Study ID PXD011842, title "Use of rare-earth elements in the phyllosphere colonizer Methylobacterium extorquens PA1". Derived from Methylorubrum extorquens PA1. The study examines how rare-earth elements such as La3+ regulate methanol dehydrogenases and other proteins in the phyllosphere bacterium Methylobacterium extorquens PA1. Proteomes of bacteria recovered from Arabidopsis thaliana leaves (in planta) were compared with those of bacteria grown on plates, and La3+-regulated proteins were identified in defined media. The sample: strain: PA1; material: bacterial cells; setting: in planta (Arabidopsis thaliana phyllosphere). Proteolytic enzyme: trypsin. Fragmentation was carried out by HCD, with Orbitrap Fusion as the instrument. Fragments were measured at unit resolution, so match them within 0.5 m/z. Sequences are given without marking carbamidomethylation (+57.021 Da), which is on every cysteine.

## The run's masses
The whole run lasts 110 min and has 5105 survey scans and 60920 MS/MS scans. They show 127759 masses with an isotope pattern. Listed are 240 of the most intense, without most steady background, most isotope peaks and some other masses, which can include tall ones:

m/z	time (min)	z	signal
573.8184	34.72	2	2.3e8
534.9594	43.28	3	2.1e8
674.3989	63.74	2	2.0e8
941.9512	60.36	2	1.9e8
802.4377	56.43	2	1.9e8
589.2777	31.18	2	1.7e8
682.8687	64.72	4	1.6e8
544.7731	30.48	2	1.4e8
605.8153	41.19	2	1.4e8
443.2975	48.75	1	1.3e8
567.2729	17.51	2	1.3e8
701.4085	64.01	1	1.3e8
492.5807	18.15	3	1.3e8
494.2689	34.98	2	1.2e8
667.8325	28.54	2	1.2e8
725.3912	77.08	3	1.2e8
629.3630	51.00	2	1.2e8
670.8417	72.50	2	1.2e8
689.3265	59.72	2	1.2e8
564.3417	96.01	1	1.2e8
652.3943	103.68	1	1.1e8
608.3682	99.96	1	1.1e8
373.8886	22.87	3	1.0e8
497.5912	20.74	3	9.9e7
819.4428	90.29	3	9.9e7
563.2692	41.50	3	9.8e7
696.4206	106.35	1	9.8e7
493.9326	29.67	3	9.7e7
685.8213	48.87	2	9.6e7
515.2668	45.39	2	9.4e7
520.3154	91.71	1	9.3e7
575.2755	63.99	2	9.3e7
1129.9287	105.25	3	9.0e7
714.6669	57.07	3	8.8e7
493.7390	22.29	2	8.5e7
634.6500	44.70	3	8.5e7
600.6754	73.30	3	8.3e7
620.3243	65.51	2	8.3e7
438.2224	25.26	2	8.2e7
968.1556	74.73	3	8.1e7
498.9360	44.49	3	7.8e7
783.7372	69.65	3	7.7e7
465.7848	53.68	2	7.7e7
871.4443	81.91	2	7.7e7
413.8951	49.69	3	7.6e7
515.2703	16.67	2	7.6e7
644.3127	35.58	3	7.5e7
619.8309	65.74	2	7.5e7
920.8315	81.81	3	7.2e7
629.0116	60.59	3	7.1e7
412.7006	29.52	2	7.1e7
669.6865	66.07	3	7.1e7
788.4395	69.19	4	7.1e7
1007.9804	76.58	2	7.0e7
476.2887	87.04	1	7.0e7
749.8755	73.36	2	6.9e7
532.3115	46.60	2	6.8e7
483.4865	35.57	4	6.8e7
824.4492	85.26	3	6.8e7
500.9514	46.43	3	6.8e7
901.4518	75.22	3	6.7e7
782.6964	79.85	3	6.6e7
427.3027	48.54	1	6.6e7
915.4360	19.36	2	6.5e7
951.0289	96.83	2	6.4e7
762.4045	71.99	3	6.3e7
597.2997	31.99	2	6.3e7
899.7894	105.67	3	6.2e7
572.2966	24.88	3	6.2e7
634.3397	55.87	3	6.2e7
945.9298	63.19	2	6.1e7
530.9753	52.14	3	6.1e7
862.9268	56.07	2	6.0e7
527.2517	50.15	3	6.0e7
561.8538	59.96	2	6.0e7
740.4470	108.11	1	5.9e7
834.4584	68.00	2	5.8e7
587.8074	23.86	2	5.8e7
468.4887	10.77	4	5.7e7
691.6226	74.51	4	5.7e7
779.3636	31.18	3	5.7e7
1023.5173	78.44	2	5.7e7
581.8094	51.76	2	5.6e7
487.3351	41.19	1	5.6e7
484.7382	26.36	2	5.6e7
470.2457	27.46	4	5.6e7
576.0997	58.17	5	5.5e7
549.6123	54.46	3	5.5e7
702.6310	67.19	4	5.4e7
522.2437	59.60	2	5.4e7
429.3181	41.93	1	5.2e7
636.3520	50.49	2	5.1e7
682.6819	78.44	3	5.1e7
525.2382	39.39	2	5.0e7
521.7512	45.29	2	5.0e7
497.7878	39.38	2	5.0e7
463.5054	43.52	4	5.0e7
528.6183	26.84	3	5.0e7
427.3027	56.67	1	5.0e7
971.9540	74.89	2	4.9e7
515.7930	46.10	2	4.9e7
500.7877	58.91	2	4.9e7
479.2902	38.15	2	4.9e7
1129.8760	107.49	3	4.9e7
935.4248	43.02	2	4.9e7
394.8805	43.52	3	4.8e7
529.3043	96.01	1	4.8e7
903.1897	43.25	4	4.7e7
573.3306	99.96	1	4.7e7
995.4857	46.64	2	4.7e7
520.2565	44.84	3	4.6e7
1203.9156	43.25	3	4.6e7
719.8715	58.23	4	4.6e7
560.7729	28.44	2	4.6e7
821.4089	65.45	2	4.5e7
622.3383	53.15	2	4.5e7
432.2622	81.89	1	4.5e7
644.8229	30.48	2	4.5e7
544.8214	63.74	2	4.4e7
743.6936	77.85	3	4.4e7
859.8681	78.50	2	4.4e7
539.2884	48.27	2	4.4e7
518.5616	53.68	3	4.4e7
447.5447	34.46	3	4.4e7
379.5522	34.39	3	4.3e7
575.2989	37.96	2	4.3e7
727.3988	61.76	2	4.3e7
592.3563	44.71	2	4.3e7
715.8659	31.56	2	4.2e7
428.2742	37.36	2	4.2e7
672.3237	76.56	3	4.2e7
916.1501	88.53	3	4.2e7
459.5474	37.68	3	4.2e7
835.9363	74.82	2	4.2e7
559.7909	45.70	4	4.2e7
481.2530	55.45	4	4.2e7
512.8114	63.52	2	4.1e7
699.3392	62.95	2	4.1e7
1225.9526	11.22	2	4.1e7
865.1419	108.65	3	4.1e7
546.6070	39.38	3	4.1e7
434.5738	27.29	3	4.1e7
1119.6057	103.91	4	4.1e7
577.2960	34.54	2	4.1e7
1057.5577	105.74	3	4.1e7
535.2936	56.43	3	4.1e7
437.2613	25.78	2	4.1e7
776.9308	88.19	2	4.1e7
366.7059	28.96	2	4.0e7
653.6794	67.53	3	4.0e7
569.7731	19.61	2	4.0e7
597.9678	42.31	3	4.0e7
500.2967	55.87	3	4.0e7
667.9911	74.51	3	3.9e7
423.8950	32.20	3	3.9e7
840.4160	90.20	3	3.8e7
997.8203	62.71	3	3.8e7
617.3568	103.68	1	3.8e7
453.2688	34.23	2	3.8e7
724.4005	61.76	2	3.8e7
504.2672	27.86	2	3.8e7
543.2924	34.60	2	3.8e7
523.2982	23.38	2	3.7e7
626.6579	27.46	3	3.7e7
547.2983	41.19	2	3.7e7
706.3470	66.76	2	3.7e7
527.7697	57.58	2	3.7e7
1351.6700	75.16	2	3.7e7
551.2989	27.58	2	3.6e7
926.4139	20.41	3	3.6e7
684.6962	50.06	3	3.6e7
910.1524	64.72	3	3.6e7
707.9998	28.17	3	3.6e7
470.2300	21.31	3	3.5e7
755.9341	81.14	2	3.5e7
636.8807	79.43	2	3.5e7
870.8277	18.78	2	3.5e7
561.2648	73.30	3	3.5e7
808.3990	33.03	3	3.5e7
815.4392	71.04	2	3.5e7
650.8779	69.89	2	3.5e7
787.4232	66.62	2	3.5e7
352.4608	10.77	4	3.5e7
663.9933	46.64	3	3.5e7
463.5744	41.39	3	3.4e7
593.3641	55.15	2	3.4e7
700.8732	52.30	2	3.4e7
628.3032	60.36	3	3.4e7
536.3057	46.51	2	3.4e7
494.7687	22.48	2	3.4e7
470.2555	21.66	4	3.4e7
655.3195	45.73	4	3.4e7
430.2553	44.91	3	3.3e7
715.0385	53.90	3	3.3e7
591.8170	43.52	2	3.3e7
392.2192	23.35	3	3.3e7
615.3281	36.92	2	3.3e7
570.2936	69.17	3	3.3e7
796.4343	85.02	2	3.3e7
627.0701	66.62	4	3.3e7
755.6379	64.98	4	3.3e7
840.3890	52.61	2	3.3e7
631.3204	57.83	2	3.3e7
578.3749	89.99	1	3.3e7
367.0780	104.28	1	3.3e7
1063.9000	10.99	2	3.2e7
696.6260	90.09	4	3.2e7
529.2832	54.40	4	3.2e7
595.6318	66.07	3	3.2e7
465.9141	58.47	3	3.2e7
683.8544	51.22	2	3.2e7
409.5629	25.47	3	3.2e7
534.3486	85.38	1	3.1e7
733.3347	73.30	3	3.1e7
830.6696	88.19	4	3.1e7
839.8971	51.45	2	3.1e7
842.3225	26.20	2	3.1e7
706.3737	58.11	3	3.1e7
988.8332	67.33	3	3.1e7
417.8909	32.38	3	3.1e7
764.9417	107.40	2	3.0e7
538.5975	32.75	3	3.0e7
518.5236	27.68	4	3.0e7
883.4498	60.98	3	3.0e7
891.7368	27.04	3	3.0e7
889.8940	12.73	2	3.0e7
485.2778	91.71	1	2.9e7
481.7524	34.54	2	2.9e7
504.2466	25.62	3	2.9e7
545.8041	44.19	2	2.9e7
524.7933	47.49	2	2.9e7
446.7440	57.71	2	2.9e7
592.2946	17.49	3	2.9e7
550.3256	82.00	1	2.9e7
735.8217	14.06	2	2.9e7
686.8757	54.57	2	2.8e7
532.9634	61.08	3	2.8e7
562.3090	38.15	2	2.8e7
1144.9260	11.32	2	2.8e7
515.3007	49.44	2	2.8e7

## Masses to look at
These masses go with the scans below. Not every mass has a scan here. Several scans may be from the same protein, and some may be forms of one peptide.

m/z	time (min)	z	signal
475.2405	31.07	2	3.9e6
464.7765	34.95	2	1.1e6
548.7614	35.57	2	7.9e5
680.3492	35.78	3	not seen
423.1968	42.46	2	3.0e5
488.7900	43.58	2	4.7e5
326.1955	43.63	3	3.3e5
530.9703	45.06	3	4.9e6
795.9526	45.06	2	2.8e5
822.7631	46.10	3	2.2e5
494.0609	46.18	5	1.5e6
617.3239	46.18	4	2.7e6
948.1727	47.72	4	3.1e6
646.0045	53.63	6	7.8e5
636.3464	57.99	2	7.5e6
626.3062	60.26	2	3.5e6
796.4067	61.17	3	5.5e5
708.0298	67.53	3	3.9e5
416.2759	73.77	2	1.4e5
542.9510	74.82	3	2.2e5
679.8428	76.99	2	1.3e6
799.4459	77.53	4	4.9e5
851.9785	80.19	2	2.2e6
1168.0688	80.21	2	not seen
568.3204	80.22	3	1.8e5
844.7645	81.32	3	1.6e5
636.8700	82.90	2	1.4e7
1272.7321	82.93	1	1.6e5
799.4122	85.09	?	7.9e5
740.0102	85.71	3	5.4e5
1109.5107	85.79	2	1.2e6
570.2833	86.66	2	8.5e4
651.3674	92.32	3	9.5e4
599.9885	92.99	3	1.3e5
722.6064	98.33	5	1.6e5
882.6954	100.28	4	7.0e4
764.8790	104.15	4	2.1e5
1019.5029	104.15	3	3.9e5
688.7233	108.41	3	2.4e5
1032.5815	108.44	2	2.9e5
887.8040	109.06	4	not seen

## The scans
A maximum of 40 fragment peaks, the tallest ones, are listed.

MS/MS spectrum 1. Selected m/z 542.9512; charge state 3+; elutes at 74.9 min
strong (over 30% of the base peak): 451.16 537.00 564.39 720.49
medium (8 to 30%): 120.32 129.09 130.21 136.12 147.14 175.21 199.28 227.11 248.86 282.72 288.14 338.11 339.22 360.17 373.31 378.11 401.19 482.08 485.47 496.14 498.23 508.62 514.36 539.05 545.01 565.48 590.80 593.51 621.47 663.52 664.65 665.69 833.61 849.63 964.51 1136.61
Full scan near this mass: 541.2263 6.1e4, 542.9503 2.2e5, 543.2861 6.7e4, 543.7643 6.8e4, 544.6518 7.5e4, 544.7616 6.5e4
Matches:
1. ITYIDGDEGVLLYR [99%]
From: Citrate synthase (gltA, A0A1S1NWJ6, Methylorubrum extorquens)
Explained peaks: imm. Y (136.12), y1 (175.21), y4 2+ (282.72), y2 (338.11), b3-H2O (360.17), b3 (378.11), y3 (451.16), p-H2O 3+ (537.00), y4 (564.39), y4 13C (565.48), y5 or b6 (663.52), y6 (720.49), y7 (849.63), b9 or y8 (964.51), y10 (1136.61)

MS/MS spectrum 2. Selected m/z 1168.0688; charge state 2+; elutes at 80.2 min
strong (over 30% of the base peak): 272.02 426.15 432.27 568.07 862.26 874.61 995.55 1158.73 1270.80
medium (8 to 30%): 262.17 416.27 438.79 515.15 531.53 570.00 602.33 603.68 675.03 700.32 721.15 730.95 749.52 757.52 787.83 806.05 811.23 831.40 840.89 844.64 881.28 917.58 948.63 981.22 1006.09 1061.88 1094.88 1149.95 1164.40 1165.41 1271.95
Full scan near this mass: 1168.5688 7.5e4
Matches:
1. TAAEAAGSGDFSPLWSGQAVGLSR [90%]
From: Nitronate monooxygenase (KEC54_27055, A0AAX3WEA6, Methylorubrum extorquens)
Explained peaks: y2 (262.17), a5 (416.27), b5-H2O (426.15), y4 (432.27), b6 (515.15), y5 (531.53), y6 (602.33), b10 (831.40), y9 (874.61), p-H2O 2+ (1158.73), y12 (1270.80), y12 13C (1271.95)

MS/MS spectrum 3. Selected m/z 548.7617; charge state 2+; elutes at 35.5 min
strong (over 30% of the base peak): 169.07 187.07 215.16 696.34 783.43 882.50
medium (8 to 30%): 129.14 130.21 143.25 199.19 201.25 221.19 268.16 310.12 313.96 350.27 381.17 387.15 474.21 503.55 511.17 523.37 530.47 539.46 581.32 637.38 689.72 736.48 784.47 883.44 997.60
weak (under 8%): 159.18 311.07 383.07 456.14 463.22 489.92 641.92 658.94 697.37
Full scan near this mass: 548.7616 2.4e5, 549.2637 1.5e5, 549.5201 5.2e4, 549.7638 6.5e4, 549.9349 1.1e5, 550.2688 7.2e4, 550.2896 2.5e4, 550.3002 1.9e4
Matches:
1. VDVSDAEAYK [99%]
From: Orotidine 5'-phosphate decarboxylase (pyrF, A0A2N9AUU1, Methylorubrum extorquens)
Explained peaks: y1-H2O (129.14), a2 (187.07), b2 (215.16), y2 (310.12), b3 (313.96), y3 (381.17), b4-H2O (383.07), y5 (581.32), y6 (696.34), y6 13C (697.37), y7 (783.43), y7 13C (784.47), y8 (882.50), y8 13C (883.44), y9 (997.60)

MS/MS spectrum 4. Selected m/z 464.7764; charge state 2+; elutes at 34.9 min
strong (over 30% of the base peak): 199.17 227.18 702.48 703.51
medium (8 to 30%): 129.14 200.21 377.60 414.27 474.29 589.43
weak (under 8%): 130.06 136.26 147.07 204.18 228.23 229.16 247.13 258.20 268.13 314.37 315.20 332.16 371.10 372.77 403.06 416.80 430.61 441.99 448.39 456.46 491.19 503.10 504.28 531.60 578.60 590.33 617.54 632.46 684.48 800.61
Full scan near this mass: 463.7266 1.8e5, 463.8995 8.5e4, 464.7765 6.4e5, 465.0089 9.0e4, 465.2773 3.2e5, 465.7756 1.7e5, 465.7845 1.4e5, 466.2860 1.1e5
Matches:
1. IILDAAQGK [99%]
From: Putative dihydroflavonol-4-reductase (Dihydrokaempferol 4-reductase) (TK0001_4085, A0A2N9ATM1, Methylorubrum extorquens)
Explained peaks: y1-H2O (129.14), y1 (147.07), a2 (199.17), y2 (204.18), b2 (227.18), y3 (332.16), y5 (474.29), y6 (589.43), y6 13C (590.33), y7-H2O (684.48), y7 (702.48), y7 13C (703.51)

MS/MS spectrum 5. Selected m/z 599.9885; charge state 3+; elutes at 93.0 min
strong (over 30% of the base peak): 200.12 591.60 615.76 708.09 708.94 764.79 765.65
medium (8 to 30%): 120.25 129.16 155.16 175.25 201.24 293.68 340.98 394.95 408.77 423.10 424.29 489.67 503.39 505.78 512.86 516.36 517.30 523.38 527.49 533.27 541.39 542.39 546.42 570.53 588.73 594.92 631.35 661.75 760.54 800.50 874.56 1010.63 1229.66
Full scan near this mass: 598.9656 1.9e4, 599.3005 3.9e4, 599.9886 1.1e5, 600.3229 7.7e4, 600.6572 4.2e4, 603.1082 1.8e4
Matches:
1. GAAALSVFAHLEDLVER [99%]
From: MBL fold metallo-hydrolase (KEC54_16195, A0AAX3WBU5, Methylorubrum extorquens)
Explained peaks: imm. F (120.25), b2 (129.16), y1 (175.25), b3 (200.12), b9 2+ (394.95), y8 2+ (505.78), y4 (516.36), y9 2+ (541.39), b7 (570.53), y5 (631.35), y12 2+ (708.09), y6 (760.54), y13 2+ (764.79), y8 (1010.63)

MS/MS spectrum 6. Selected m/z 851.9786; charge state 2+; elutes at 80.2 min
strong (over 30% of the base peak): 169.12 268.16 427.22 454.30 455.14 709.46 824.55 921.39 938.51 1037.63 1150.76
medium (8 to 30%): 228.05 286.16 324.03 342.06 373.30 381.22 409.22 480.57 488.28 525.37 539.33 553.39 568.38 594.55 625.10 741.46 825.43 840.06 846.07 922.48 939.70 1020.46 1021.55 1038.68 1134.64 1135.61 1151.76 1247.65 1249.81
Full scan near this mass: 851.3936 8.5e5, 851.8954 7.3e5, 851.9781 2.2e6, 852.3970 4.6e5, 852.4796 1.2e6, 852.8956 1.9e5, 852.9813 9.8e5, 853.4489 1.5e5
Matches:
1. DGLPAVIVNPSTPIGPR [90%]
From: Putative dihydroflavonol-4-reductase (Dihydrokaempferol 4-reductase) (TK0001_4085, A0A2N9ATM1, Methylorubrum extorquens)
Explained peaks: b3-H2O (268.16), b3 (286.16), b5 (454.30), a6 (525.37), y5 (539.33), b6 (553.39), y14 2+ or y7-H2O (709.46), y8 (824.55), y8 13C (825.43), y9 (938.51), y9 13C (939.70), y10 (1037.63), y10 13C (1038.68), y11 (1150.76), y11 13C (1151.76), y12 (1249.81)

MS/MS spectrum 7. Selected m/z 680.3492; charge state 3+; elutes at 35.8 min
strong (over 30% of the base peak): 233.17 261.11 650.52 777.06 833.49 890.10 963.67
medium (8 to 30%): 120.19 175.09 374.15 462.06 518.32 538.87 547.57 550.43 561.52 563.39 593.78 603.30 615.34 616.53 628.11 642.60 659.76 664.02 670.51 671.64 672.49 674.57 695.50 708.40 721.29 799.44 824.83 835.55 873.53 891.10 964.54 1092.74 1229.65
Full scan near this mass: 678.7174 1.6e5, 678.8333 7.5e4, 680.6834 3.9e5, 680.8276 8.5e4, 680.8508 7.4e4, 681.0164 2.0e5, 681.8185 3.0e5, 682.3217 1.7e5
Matches:
1. IFILHADHEQNASTSTVR [99%]
From: Citrate synthase (gltA, A0A1S1NWJ6, Methylorubrum extorquens)
Explained peaks: imm. F (120.19), y1 (175.09), a2 (233.17), b2 (261.11), b3 (374.15), y14 3+ (518.32), b9 2+ (538.87), y5 (563.39), y16 3+ or b10-H2O 2+ (593.78), b10 2+ (603.30), y11 2+ (615.34), y6 (650.52), b11 2+ (659.76), y12-H2O 2+ (664.02), p-H2O 3+ (674.57), b6 or b12 2+ (695.50), y13 2+ (708.40), y7 (721.29), y14 2+ (777.06), y8 (835.55), y16 2+ (890.10), y17 2+ or y9 (963.67), y10 (1092.74), y11 (1229.65)

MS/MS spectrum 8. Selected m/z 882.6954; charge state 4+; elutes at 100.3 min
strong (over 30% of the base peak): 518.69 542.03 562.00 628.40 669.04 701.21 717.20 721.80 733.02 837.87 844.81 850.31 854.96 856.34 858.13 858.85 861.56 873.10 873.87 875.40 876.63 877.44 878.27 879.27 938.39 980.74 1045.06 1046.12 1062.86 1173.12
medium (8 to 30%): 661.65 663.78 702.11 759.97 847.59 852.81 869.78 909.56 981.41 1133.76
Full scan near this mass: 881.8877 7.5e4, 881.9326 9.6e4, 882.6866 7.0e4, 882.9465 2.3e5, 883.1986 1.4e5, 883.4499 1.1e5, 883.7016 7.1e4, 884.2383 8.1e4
Matches:
1. ALMRGEQGLVEAAIEAEAQAFEAGLRDPETQAR [60%]
From: Enoyl-CoA hydratase/isomerase family protein (KEC54_20365, A0AAX3WB67, Methylorubrum extorquens), if the peptide is right
Explained peaks: b12 2+ (628.40), b13 2+ (663.78), y6 (701.21), p-H2O 4+ (878.27), y18 2+ (980.74), y19 2+ (1045.06)

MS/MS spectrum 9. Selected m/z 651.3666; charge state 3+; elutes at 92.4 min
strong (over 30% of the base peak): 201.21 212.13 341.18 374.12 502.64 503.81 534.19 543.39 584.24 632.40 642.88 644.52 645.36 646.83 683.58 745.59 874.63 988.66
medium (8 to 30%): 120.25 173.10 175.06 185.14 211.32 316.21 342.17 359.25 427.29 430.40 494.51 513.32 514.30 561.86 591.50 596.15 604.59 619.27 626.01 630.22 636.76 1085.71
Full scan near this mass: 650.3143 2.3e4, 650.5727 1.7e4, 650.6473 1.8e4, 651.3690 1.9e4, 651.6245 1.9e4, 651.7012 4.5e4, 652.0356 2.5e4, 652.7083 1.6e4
Matches:
1. ALPFEPLVPNETTIAAIR [99%]
From: Addiction module antitoxin, RelB/dinJ family (Plasmid stabilization system) (dinJ, A0A2N9ALK5, Methylorubrum extorquens)
Explained peaks: imm. F (120.25), b2 (185.14), y3 (359.25), y4 (430.40), y5 or y10 2+ (543.39), b11 2+ (604.59), y6 (644.52), y7 (745.59), y8 (874.63), y9 (988.66), y10 (1085.71)

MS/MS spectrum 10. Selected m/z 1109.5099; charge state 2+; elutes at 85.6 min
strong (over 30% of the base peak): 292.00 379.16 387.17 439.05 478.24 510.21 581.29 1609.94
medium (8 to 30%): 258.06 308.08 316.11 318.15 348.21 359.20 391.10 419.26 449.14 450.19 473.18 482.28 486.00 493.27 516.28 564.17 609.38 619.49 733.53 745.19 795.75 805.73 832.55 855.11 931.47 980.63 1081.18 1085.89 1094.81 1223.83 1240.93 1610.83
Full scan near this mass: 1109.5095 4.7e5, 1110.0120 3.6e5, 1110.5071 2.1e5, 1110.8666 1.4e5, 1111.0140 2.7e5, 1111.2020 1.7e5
Matches:
1. MCFAVPCEEYVVNPIYAR [99%]
From: Citrate synthase (gltA, A0A1S1NWJ6, Methylorubrum extorquens)
Explained peaks: b2 (292.00), b3 (439.05), a4 (482.28), b4 (510.21), a5 (581.29), b5 (609.38), y5 (619.49), y6 (733.53), y13 2+ (805.73), y7 (832.55), y14 2+ (855.11), y8 (931.47), y9 (1094.81), y10 (1223.83), y13 (1609.94), y13 13C (1610.83)

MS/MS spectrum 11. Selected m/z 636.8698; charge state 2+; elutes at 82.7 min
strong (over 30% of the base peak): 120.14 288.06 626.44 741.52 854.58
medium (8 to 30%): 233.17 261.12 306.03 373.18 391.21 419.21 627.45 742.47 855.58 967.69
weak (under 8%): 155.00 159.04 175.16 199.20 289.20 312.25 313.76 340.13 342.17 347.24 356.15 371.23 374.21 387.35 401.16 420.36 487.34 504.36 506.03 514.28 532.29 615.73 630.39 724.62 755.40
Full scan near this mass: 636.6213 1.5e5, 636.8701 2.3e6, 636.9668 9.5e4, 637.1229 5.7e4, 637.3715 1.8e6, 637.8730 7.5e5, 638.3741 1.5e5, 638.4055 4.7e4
Matches:
1. RAVQATRALMR [98%]
From: Enoyl-CoA hydratase/isomerase family protein (KEC54_20365, A0AAX3WB67, Methylorubrum extorquens)
Explained peaks: y1 (175.16), y2-H2O (288.06), y2 (306.03), y3 (419.21), y3 13C (420.36), b8 (854.58), b8 13C (855.58), b9 (967.69)

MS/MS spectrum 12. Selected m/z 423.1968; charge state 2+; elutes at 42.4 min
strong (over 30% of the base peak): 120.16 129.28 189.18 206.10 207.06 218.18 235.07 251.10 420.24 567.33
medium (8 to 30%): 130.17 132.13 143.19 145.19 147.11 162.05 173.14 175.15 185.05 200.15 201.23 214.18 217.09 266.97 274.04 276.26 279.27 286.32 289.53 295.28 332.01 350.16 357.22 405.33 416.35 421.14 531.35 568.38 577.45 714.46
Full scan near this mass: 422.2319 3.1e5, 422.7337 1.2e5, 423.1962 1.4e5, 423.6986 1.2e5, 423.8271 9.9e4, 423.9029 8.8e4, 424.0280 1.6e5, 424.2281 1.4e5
Matches:
1. MFFSDAK [99%]
From: Putative dihydroflavonol-4-reductase (Dihydrokaempferol 4-reductase) (TK0001_4085, A0A2N9ATM1, Methylorubrum extorquens)
Explained peaks: imm. F (120.16), y1 (147.11), y2-H2O (200.15), y2 (218.18), a2 (251.10), b2 (279.27), y4 (420.24), y4 13C (421.14), y5 (567.33), y5 13C (568.38), y6 (714.46)

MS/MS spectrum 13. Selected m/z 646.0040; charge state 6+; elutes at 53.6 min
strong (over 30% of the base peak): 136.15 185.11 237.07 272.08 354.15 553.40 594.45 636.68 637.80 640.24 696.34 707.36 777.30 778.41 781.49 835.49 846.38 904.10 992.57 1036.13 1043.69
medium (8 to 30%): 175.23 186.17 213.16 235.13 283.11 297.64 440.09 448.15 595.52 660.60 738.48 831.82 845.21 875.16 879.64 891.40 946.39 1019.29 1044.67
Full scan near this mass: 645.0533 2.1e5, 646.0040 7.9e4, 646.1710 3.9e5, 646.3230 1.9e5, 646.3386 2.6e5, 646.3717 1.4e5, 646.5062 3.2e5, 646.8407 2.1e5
Matches:
1. IVYTSSVATIKPHDDGTPADETRPLTPETAIGAYKR [90%]
From: Putative dihydroflavonol-4-reductase (Dihydrokaempferol 4-reductase) (TK0001_4085, A0A2N9ATM1, Methylorubrum extorquens)
Explained peaks: imm. Y (136.15), y1 (175.23), a2 (185.11), b2 (213.16), y5 2+ (297.64), y3-H2O (448.15), y10 2+ (553.40), y5 (594.45), y5 13C (595.52), y12 2+ (660.60), y19 3+ (696.34), y6 (707.36), y8 (879.64), y26 3+ (946.39), y19 2+ (1043.69)

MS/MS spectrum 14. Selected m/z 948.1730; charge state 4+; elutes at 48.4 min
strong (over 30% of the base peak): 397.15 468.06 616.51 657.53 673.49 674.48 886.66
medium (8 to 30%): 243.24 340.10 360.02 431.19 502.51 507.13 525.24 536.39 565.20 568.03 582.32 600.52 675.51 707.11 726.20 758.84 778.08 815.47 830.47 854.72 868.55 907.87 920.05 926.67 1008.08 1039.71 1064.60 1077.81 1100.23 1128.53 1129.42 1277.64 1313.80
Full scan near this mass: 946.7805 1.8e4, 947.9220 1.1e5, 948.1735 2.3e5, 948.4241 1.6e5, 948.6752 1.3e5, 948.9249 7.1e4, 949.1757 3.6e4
Matches: none found

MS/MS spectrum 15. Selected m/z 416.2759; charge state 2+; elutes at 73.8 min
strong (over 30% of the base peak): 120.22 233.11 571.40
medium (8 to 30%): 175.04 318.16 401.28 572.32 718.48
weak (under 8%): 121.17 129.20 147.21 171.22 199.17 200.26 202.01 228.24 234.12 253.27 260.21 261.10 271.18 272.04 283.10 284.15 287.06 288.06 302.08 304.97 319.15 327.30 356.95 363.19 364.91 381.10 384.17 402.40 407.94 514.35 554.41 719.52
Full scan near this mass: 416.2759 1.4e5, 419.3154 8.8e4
Matches:
1. LFGIILR [99%]
From: RNA polymerase sigma factor (BK022_12165, A0A1S1P5B7, Methylorubrum extorquens)
Explained peaks: imm. F (120.22), y1 (175.04), a2 (233.11), b2 (261.10), y2-NH3 (271.18), y2 (288.06), b3 (318.16), y3-NH3 (384.17), y3 (401.28), y3 13C (402.40), y4 (514.35), y5-NH3 (554.41), y5 (571.40), y5 13C (572.32), y6 (718.48), y6 13C (719.52)

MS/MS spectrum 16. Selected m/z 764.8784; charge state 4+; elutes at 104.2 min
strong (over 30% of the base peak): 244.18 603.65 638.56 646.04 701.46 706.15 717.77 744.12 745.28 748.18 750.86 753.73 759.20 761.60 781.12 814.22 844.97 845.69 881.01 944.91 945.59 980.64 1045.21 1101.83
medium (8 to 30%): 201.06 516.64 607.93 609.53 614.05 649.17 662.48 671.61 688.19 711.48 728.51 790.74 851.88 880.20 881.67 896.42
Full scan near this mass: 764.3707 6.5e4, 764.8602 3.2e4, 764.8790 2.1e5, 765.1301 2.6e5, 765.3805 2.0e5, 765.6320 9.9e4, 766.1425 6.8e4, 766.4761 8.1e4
Matches:
1. GEQGLVEAAIEAEAQAFEAGLRDPETQAR [90%]
From: Enoyl-CoA hydratase/isomerase family protein (KEC54_20365, A0AAX3WB67, Methylorubrum extorquens)
Explained peaks: y6 (701.46), y14 2+ (781.12), y15 2+ (844.97), y16 2+ (880.20), y17 2+ (944.91), y18 2+ (980.64), y19 2+ (1045.21), y20 2+ (1101.83)

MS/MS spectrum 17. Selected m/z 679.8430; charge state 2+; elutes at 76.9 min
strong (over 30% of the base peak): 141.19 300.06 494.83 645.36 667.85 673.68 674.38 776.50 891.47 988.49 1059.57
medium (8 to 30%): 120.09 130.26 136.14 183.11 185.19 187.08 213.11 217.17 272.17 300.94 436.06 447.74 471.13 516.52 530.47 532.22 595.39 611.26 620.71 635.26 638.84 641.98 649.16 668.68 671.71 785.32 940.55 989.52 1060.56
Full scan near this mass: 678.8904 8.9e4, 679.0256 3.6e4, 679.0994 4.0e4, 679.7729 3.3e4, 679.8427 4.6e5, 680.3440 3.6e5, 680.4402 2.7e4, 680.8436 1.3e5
Matches:
1. LWAPDMEEIVR [99%]
From: Putative dihydroflavonol-4-reductase (Dihydrokaempferol 4-reductase) (TK0001_4085, A0A2N9ATM1, Methylorubrum extorquens)
Explained peaks: a2 (272.17), b2 (300.06), y8 2+ (494.83), y4 (516.52), y9 2+ (530.47), y5 (645.36), y6 (776.50), y7 (891.47), y8 (988.49), y8 13C (989.52), y9 (1059.57), y9 13C (1060.56)

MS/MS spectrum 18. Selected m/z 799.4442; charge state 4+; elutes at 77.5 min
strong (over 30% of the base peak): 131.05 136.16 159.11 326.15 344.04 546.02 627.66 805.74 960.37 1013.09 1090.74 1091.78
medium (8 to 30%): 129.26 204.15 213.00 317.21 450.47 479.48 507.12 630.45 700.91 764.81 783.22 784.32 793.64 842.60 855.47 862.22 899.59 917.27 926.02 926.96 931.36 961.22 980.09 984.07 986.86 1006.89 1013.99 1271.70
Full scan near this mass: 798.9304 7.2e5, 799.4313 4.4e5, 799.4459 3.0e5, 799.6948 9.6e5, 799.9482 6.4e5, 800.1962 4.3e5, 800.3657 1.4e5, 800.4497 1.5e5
Matches:
1. SASASTIIVGDKNVELPIKTGTIGPDVVDIGK [90%]
From: Citrate synthase (gltA, A0A1S1NWJ6, Methylorubrum extorquens)
Explained peaks: y1-H2O (129.26), a2 (131.05), b2 (159.11), y2 (204.15), y3 or b4 (317.21), y9 2+ (450.47), y10 2+ (507.12), y6 (630.45), b16 2+ (793.64), y16 2+ (805.74), y8 (842.60), y17 2+ (862.22), y9 (899.59), y18 2+ (926.96), y27 3+ (931.36), y28 3+ or b29 3+ (960.37), y29 3+ (984.07), b20 2+ or y30 3+ (1013.09), y13 (1271.70)

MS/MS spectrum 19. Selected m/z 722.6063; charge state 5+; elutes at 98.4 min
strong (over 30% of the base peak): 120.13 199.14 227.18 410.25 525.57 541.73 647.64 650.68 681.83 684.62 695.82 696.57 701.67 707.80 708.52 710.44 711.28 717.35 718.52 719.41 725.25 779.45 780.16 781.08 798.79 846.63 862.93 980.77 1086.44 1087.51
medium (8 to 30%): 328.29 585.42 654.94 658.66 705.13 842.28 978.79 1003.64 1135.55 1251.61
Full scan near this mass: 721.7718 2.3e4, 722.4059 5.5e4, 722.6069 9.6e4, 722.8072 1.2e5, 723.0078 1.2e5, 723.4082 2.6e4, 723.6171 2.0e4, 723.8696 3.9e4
Matches:
1. IILDAAQGKIPAFVDTGLNLAHVDDVAAGHLLALR picked at isotope +1 [60%]
From: Putative dihydroflavonol-4-reductase (Dihydrokaempferol 4-reductase) (TK0001_4085, A0A2N9ATM1, Methylorubrum extorquens), if the peptide is right
Explained peaks: imm. F (120.13), a2 (199.14), b2 (227.18), y5 (585.42), b7 (725.25), y7 (779.45), y10-NH3 (1003.64), y21 2+ (1086.44), y11 or y22 2+ (1135.55)

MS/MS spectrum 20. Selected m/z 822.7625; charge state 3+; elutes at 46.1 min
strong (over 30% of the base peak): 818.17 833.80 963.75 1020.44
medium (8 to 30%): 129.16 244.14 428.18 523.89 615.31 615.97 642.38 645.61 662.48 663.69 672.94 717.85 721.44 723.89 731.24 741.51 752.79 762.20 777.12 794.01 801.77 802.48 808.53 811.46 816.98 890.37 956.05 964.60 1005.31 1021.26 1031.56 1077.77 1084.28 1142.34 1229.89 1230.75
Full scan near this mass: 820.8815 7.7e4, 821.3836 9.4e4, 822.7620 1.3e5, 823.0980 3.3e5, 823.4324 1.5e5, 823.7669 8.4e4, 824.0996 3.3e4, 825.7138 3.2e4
Against scan 7, the neutral mass is about 427.24 Da heavier. Recurring here: that scan's y7, y11 2+, y14 2+ and y16 2+. Moved by the same mass, divided by the ion's charge: scan 7's b9 2+ to 752.79 (b13 2+ here).
Matches:
1. ALDKIFILHADHEQNASTSTVR [90%]
From: Citrate synthase (gltA, A0A1S1NWJ6, Methylorubrum extorquens)
Explained peaks: b4 (428.18), y11 2+ (615.31), y12 2+ (672.94), y7 (721.44), b13 2+ (752.79), y14 2+ (777.12), y15 2+ (833.80), y16 2+ (890.37), y17 2+ (963.75), y18 2+ (1020.44), y19 2+ (1084.28)

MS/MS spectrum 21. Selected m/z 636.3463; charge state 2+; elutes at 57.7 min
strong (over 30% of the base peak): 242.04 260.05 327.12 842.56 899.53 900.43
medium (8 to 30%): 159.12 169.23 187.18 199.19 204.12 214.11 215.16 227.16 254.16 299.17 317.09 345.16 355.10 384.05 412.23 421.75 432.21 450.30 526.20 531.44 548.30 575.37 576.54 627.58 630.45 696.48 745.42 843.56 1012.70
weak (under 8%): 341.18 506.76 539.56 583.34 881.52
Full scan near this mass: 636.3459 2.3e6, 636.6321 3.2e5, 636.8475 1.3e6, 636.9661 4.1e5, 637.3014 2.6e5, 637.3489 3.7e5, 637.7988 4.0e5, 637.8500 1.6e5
Compared with scan 18, this peptide measures about 1923.07 Da lighter. Recurring here: scan 18's y2, y6, y8, y9, y9 2+ and y10 2+.
Matches:
1. TGTIGPDVVDIGK [99%]
From: Citrate synthase (gltA, A0A1S1NWJ6, Methylorubrum extorquens)
Explained peaks: b2 (159.12), y2-NH3 (187.18), y2 (204.12), b3-H2O (242.04), b3 (260.05), y3-H2O (299.17), y3 (317.09), a4 (345.16), b4-H2O (355.10), b5-H2O (412.23), y8 2+ (421.75), y4 (432.21), y9 2+ (450.30), y10 2+ (506.76), y5 (531.44), p-H2O 2+ (627.58), y6 (630.45), y7 (745.42), y8 (842.56), y8 13C (843.56), y9-H2O (881.52), y9 (899.53), y9 13C (900.43), y10 (1012.70)

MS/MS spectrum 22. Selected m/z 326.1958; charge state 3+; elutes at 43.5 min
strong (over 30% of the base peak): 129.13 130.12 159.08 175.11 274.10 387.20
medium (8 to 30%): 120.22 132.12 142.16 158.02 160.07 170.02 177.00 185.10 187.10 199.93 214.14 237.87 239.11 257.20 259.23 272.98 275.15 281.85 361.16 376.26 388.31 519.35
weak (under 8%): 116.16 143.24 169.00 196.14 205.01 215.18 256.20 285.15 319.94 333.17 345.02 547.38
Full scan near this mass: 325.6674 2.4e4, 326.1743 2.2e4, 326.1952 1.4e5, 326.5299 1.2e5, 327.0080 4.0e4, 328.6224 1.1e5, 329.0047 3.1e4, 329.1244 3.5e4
Matches:
1. AKGFWIVR [99%]
From: Orotidine 5'-phosphate decarboxylase (pyrF, A0A2N9AUU1, Methylorubrum extorquens)
Explained peaks: b3 2+ (129.13), y1-NH3 (158.02), imm. W (159.08), y1 (175.11), b2 (199.93), y2-H2O (256.20), y2 (274.10), y5 2+ (361.16), y3 (387.20), y3 13C (388.31)

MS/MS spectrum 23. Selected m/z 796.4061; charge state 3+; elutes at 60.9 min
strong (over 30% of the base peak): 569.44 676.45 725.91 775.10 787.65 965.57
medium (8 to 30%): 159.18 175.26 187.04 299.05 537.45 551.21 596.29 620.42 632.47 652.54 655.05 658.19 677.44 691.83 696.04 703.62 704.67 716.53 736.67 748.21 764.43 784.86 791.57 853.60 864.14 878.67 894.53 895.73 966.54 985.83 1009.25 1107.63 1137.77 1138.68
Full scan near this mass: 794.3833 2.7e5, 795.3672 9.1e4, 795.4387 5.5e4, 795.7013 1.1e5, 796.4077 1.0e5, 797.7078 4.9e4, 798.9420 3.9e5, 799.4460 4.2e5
Matches:
1. VLTHAQLMNEVSVSSDPQYLR [90%]
From: Response regulator transcription factor (KEC54_01000, A0AAX3WFP2, Methylorubrum extorquens)
Explained peaks: y1 (175.26), b10 2+ (569.44), b6-H2O (632.47), y5 (676.45), y5 13C (677.44), y19 3+ (725.91), y6 (791.57), y7 (878.67), b8 (894.53), y8 (965.57), y8 13C (966.54), b10 (1137.77), b10 13C (1138.68)

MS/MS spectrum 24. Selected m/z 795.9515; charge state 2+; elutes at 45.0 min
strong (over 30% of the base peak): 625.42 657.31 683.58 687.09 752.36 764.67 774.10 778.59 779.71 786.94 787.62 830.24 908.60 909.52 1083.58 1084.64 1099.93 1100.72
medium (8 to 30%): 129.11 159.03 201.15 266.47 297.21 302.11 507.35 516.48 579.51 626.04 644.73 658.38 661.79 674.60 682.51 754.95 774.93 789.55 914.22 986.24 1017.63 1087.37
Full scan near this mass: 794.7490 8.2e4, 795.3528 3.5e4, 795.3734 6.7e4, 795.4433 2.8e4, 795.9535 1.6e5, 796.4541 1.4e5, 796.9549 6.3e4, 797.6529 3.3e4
Matches:
1. LVEAIRPEVPGGTPR [90%]
From: Uncharacterized protein (KEC54_18510, A0A1P8QRT5, Methylorubrum extorquens)
Explained peaks: y12 2+ (625.42), b6 (682.51), y7 (683.58), b7 (779.71), p-H2O 2+ (786.94), b8 (908.60), y9 (909.52)

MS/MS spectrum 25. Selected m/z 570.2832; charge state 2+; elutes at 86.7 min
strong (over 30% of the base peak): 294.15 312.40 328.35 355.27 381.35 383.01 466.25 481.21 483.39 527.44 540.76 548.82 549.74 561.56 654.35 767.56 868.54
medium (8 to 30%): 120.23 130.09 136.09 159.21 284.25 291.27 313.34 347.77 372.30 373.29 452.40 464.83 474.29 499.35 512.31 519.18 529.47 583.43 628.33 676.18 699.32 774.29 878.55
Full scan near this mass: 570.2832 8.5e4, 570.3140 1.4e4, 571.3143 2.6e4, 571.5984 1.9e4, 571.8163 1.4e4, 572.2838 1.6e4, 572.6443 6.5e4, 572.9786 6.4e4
Matches:
1. [Carbamyl]-MPTLAAMAYK [85%]
From: Citrate synthase (gltA, A0A1S1NWJ6, Methylorubrum extorquens)
Explained peaks: y1-NH3 (130.09), imm. Y (136.09), b3-H2O (355.27), b3 (373.29), y3 (381.35), y9 2+ (483.39), y4 (512.31), p-H2O 2+ (561.56), y5 (583.43), b6 (628.33), y6 (654.35), y7 (767.56), y8 (868.54)

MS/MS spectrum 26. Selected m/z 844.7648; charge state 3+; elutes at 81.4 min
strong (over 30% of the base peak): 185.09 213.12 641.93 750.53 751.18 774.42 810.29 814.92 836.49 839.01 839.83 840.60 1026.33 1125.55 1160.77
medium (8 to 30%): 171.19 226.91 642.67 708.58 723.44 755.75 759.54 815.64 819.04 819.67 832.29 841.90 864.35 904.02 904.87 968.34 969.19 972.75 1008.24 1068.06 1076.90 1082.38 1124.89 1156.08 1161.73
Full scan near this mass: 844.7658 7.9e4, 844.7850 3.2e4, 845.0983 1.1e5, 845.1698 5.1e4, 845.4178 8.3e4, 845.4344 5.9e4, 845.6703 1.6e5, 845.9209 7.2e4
Matches:
1. LVAPTDEEGAFLDREALVACLSR [90%]
From: RNA polymerase sigma factor (BK022_12165, A0A1S1P5B7, Methylorubrum extorquens)
Explained peaks: a2 (185.09), b2 (213.12), y20 3+ (750.53), y21 3+ (774.42), p-H2O 3+ (839.01), y15 2+ (839.83), y16 2+ (904.02), y17 2+ (968.34), y18 2+ (1026.33), y19 2+ (1076.90), y20 2+ (1125.55), y21 2+ (1160.77)

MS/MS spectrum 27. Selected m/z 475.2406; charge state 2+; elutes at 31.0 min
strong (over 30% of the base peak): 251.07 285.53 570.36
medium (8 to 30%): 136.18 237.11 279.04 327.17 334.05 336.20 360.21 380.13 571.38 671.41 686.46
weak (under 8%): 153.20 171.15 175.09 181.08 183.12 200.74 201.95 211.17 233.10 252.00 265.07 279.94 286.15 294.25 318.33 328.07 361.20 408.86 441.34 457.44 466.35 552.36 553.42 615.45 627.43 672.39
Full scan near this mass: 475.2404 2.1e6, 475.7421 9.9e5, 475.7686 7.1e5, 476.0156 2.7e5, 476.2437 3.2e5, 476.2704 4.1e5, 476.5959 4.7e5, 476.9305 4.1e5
Matches:
1. DYTPIGQR [99%]
From: Citrate synthase (gltA, A0A1S1NWJ6, Methylorubrum extorquens)
Explained peaks: imm. Y (136.18), y1 (175.09), y4 2+ (237.11), a2 (251.07), b2 (279.04), y5 2+ (285.53), y2-NH3 (286.15), y6-H2O 2+ (327.17), y6 2+ (336.20), y3 (360.21), y3 13C (361.20), b3 (380.13), p-H2O 2+ (466.35), y5-H2O (552.36), y5 (570.36), y5 13C (571.38), y6 (671.41), y6 13C (672.39)

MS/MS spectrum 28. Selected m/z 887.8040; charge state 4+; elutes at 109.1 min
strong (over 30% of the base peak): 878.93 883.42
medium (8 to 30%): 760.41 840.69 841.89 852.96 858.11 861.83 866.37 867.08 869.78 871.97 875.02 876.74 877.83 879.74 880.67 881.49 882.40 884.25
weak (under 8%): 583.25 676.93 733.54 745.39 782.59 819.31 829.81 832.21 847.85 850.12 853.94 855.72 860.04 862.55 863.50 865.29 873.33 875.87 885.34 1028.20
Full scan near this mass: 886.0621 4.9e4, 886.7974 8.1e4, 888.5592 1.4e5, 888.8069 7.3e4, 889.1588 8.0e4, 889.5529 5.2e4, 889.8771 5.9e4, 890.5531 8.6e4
Matches: no confident match

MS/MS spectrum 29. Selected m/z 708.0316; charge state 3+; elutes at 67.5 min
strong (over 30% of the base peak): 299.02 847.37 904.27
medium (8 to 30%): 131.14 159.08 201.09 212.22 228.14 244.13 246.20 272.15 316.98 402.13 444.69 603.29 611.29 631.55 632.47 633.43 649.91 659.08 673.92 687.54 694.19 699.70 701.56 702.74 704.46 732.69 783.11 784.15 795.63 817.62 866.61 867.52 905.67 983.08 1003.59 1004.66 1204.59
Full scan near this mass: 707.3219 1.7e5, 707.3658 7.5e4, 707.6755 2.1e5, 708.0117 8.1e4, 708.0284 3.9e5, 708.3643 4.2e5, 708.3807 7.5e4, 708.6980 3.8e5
Matches:
1. SASALGATFLTVHAYPQTMR [99%]
From: Orotidine 5'-phosphate decarboxylase (pyrF, A0A2N9AUU1, Methylorubrum extorquens)
Explained peaks: a2 (131.14), b2 (159.08), b3-H2O (228.14), b3 (246.20), b4-H2O (299.02), y5 2+ or b4 (316.98), y5 (632.47), y5 13C (633.43), y11 2+ (659.08), y12 2+ (732.69), y13 2+ (783.11), y6 (795.63), y15 2+ (847.37), y7 (866.61), y8 (1003.59)

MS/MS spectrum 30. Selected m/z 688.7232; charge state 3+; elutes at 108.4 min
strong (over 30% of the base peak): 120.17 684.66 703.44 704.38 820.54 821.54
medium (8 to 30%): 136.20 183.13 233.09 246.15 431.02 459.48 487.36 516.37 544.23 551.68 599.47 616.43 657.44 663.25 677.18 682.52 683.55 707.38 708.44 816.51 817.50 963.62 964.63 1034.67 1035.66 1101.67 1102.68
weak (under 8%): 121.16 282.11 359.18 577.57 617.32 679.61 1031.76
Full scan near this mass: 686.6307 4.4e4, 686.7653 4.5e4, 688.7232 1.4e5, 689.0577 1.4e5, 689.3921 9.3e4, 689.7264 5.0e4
Matches:
1. LPYAVIYPIAFISEQIAR [99%]
From: Putative dihydroflavonol-4-reductase (Dihydrokaempferol 4-reductase) (TK0001_4085, A0A2N9ATM1, Methylorubrum extorquens)
Explained peaks: imm. F (120.17), imm. Y (136.20), a2 (183.13), y2 (246.15), y3 (359.18), b8 2+ (459.48), y4 (487.36), b5 (544.23), b10 2+ (551.68), y5-NH3 (599.47), y5 (616.43), y5 13C (617.32), b6 (657.44), y6 (703.44), y6 13C (704.38), y7 (816.51), y7 13C (817.50), b7 (820.54), b7 13C (821.54), y8 (963.62), y8 13C (964.63), y9 (1034.67), y9 13C (1035.66), b10 (1101.67), b10 13C (1102.68)

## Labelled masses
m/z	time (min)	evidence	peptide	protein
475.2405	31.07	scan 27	DYTPIGQR	gltA
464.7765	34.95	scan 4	IILDAAQGK	Putative dihydroflavonol-4-reductase (Dihydrokaempferol 4-reductase) (A0A2N9ATM1)
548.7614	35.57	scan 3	VDVSDAEAYK	pyrF
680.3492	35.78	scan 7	IFILHADHEQNASTSTVR	gltA
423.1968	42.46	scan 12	MFFSDAK	Putative dihydroflavonol-4-reductase (Dihydrokaempferol 4-reductase) (A0A2N9ATM1)
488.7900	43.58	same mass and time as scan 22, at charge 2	AKGFWIVR	pyrF
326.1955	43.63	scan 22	AKGFWIVR	pyrF
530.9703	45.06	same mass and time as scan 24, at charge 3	LVEAIRPEVPGGTPR	Uncharacterized protein (A0A1P8QRT5)
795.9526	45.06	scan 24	LVEAIRPEVPGGTPR	Uncharacterized protein (A0A1P8QRT5)
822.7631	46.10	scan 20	ALDKIFILHADHEQNASTSTVR	gltA
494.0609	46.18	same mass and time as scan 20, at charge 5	ALDKIFILHADHEQNASTSTVR	gltA
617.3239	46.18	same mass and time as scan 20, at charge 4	ALDKIFILHADHEQNASTSTVR	gltA
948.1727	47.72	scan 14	unknown	-
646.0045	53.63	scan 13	IVYTSSVATIKPHDDGTPADETRPLTPETAIGAYKR	Putative dihydroflavonol-4-reductase (Dihydrokaempferol 4-reductase) (A0A2N9ATM1)
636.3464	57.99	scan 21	TGTIGPDVVDIGK	gltA
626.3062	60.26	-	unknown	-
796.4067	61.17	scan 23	VLTHAQLMNEVSVSSDPQYLR	Response regulator transcription factor (A0AAX3WFP2)
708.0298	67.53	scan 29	SASALGATFLTVHAYPQTMR	pyrF
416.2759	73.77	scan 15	LFGIILR	RNA polymerase sigma factor (A0A1S1P5B7)
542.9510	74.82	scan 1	ITYIDGDEGVLLYR	gltA
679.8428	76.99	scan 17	LWAPDMEEIVR	Putative dihydroflavonol-4-reductase (Dihydrokaempferol 4-reductase) (A0A2N9ATM1)
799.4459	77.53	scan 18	SASASTIIVGDKNVELPIKTGTIGPDVVDIGK	gltA
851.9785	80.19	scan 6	DGLPAVIVNPSTPIGPR	Putative dihydroflavonol-4-reductase (Dihydrokaempferol 4-reductase) (A0A2N9ATM1)
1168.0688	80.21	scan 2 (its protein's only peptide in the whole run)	TAAEAAGSGDFSPLWSGQAVGLSR	Nitronate monooxygenase (A0AAX3WEA6) (rests on one peptide)
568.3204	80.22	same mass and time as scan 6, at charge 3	DGLPAVIVNPSTPIGPR	Putative dihydroflavonol-4-reductase (Dihydrokaempferol 4-reductase) (A0A2N9ATM1)
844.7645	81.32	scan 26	LVAPTDEEGAFLDREALVACLSR	RNA polymerase sigma factor (A0A1S1P5B7)
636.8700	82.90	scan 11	RAVQATRALMR	Enoyl-CoA hydratase/isomerase family protein (A0AAX3WB67)
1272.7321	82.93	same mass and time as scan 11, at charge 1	RAVQATRALMR	Enoyl-CoA hydratase/isomerase family protein (A0AAX3WB67)
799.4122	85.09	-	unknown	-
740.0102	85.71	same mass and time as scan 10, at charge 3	MCFAVPCEEYVVNPIYAR	gltA
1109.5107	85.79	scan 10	MCFAVPCEEYVVNPIYAR	gltA
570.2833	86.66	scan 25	[Carbamyl]-MPTLAAMAYK	gltA
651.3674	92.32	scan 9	ALPFEPLVPNETTIAAIR	dinJ
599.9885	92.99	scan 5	GAAALSVFAHLEDLVER	MBL fold metallo-hydrolase (A0AAX3WBU5)
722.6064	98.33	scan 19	IILDAAQGKIPAFVDTGLNLAHVDDVAAGHLLALR picked at isotope +1 (uncertain)	Putative dihydroflavonol-4-reductase (Dihydrokaempferol 4-reductase) (A0A2N9ATM1), if the peptide is right
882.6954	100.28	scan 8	ALMRGEQGLVEAAIEAEAQAFEAGLRDPETQAR (uncertain)	Enoyl-CoA hydratase/isomerase family protein (A0AAX3WB67), if the peptide is right
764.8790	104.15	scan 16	GEQGLVEAAIEAEAQAFEAGLRDPETQAR	Enoyl-CoA hydratase/isomerase family protein (A0AAX3WB67)
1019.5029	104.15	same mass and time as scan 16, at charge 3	GEQGLVEAAIEAEAQAFEAGLRDPETQAR	Enoyl-CoA hydratase/isomerase family protein (A0AAX3WB67)
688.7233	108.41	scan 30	LPYAVIYPIAFISEQIAR	Putative dihydroflavonol-4-reductase (Dihydrokaempferol 4-reductase) (A0A2N9ATM1)
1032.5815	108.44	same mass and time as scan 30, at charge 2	LPYAVIYPIAFISEQIAR	Putative dihydroflavonol-4-reductase (Dihydrokaempferol 4-reductase) (A0A2N9ATM1)
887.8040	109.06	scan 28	unknown	-

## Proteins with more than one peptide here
- Scans 1, 7, 10, 18, 20, 21, 25 and 27: 8 peptides of Citrate synthase (gltA, A0A1S1NWJ6, Methylorubrum extorquens). These scans cover residues 2-33, 57-70, 169-178, 201-240 and 421-428 of its 429 residues.
- Scans 3, 22 and 29: 3 peptides of Orotidine 5'-phosphate decarboxylase (pyrF, A0A2N9AUU1, Methylorubrum extorquens). These scans cover residues 81-100 and 236-253 of its 348 residues.
- Scans 4, 6, 12, 13, 17 and 30: 6 peptides of Putative dihydroflavonol-4-reductase (Dihydrokaempferol 4-reductase) (TK0001_4085, A0A2N9ATM1, Methylorubrum extorquens). These scans cover residues 95-105, 126-161, 177-193, 203-211, 274-291 and 311-317 of its 347 residues. Scan 19 may belong here too.
- Scans 11 and 16: 2 peptides of Enoyl-CoA hydratase/isomerase family protein (KEC54_20365, A0AAX3WB67, Methylorubrum extorquens). These scans cover residues 206-245 of its 254 residues. Scan 8 may belong here too.
- Scans 15 and 26: 2 peptides of RNA polymerase sigma factor (BK022_12165, A0A1S1P5B7, Methylorubrum extorquens). These scans cover residues 34-40 and 110-132 of its 184 residues.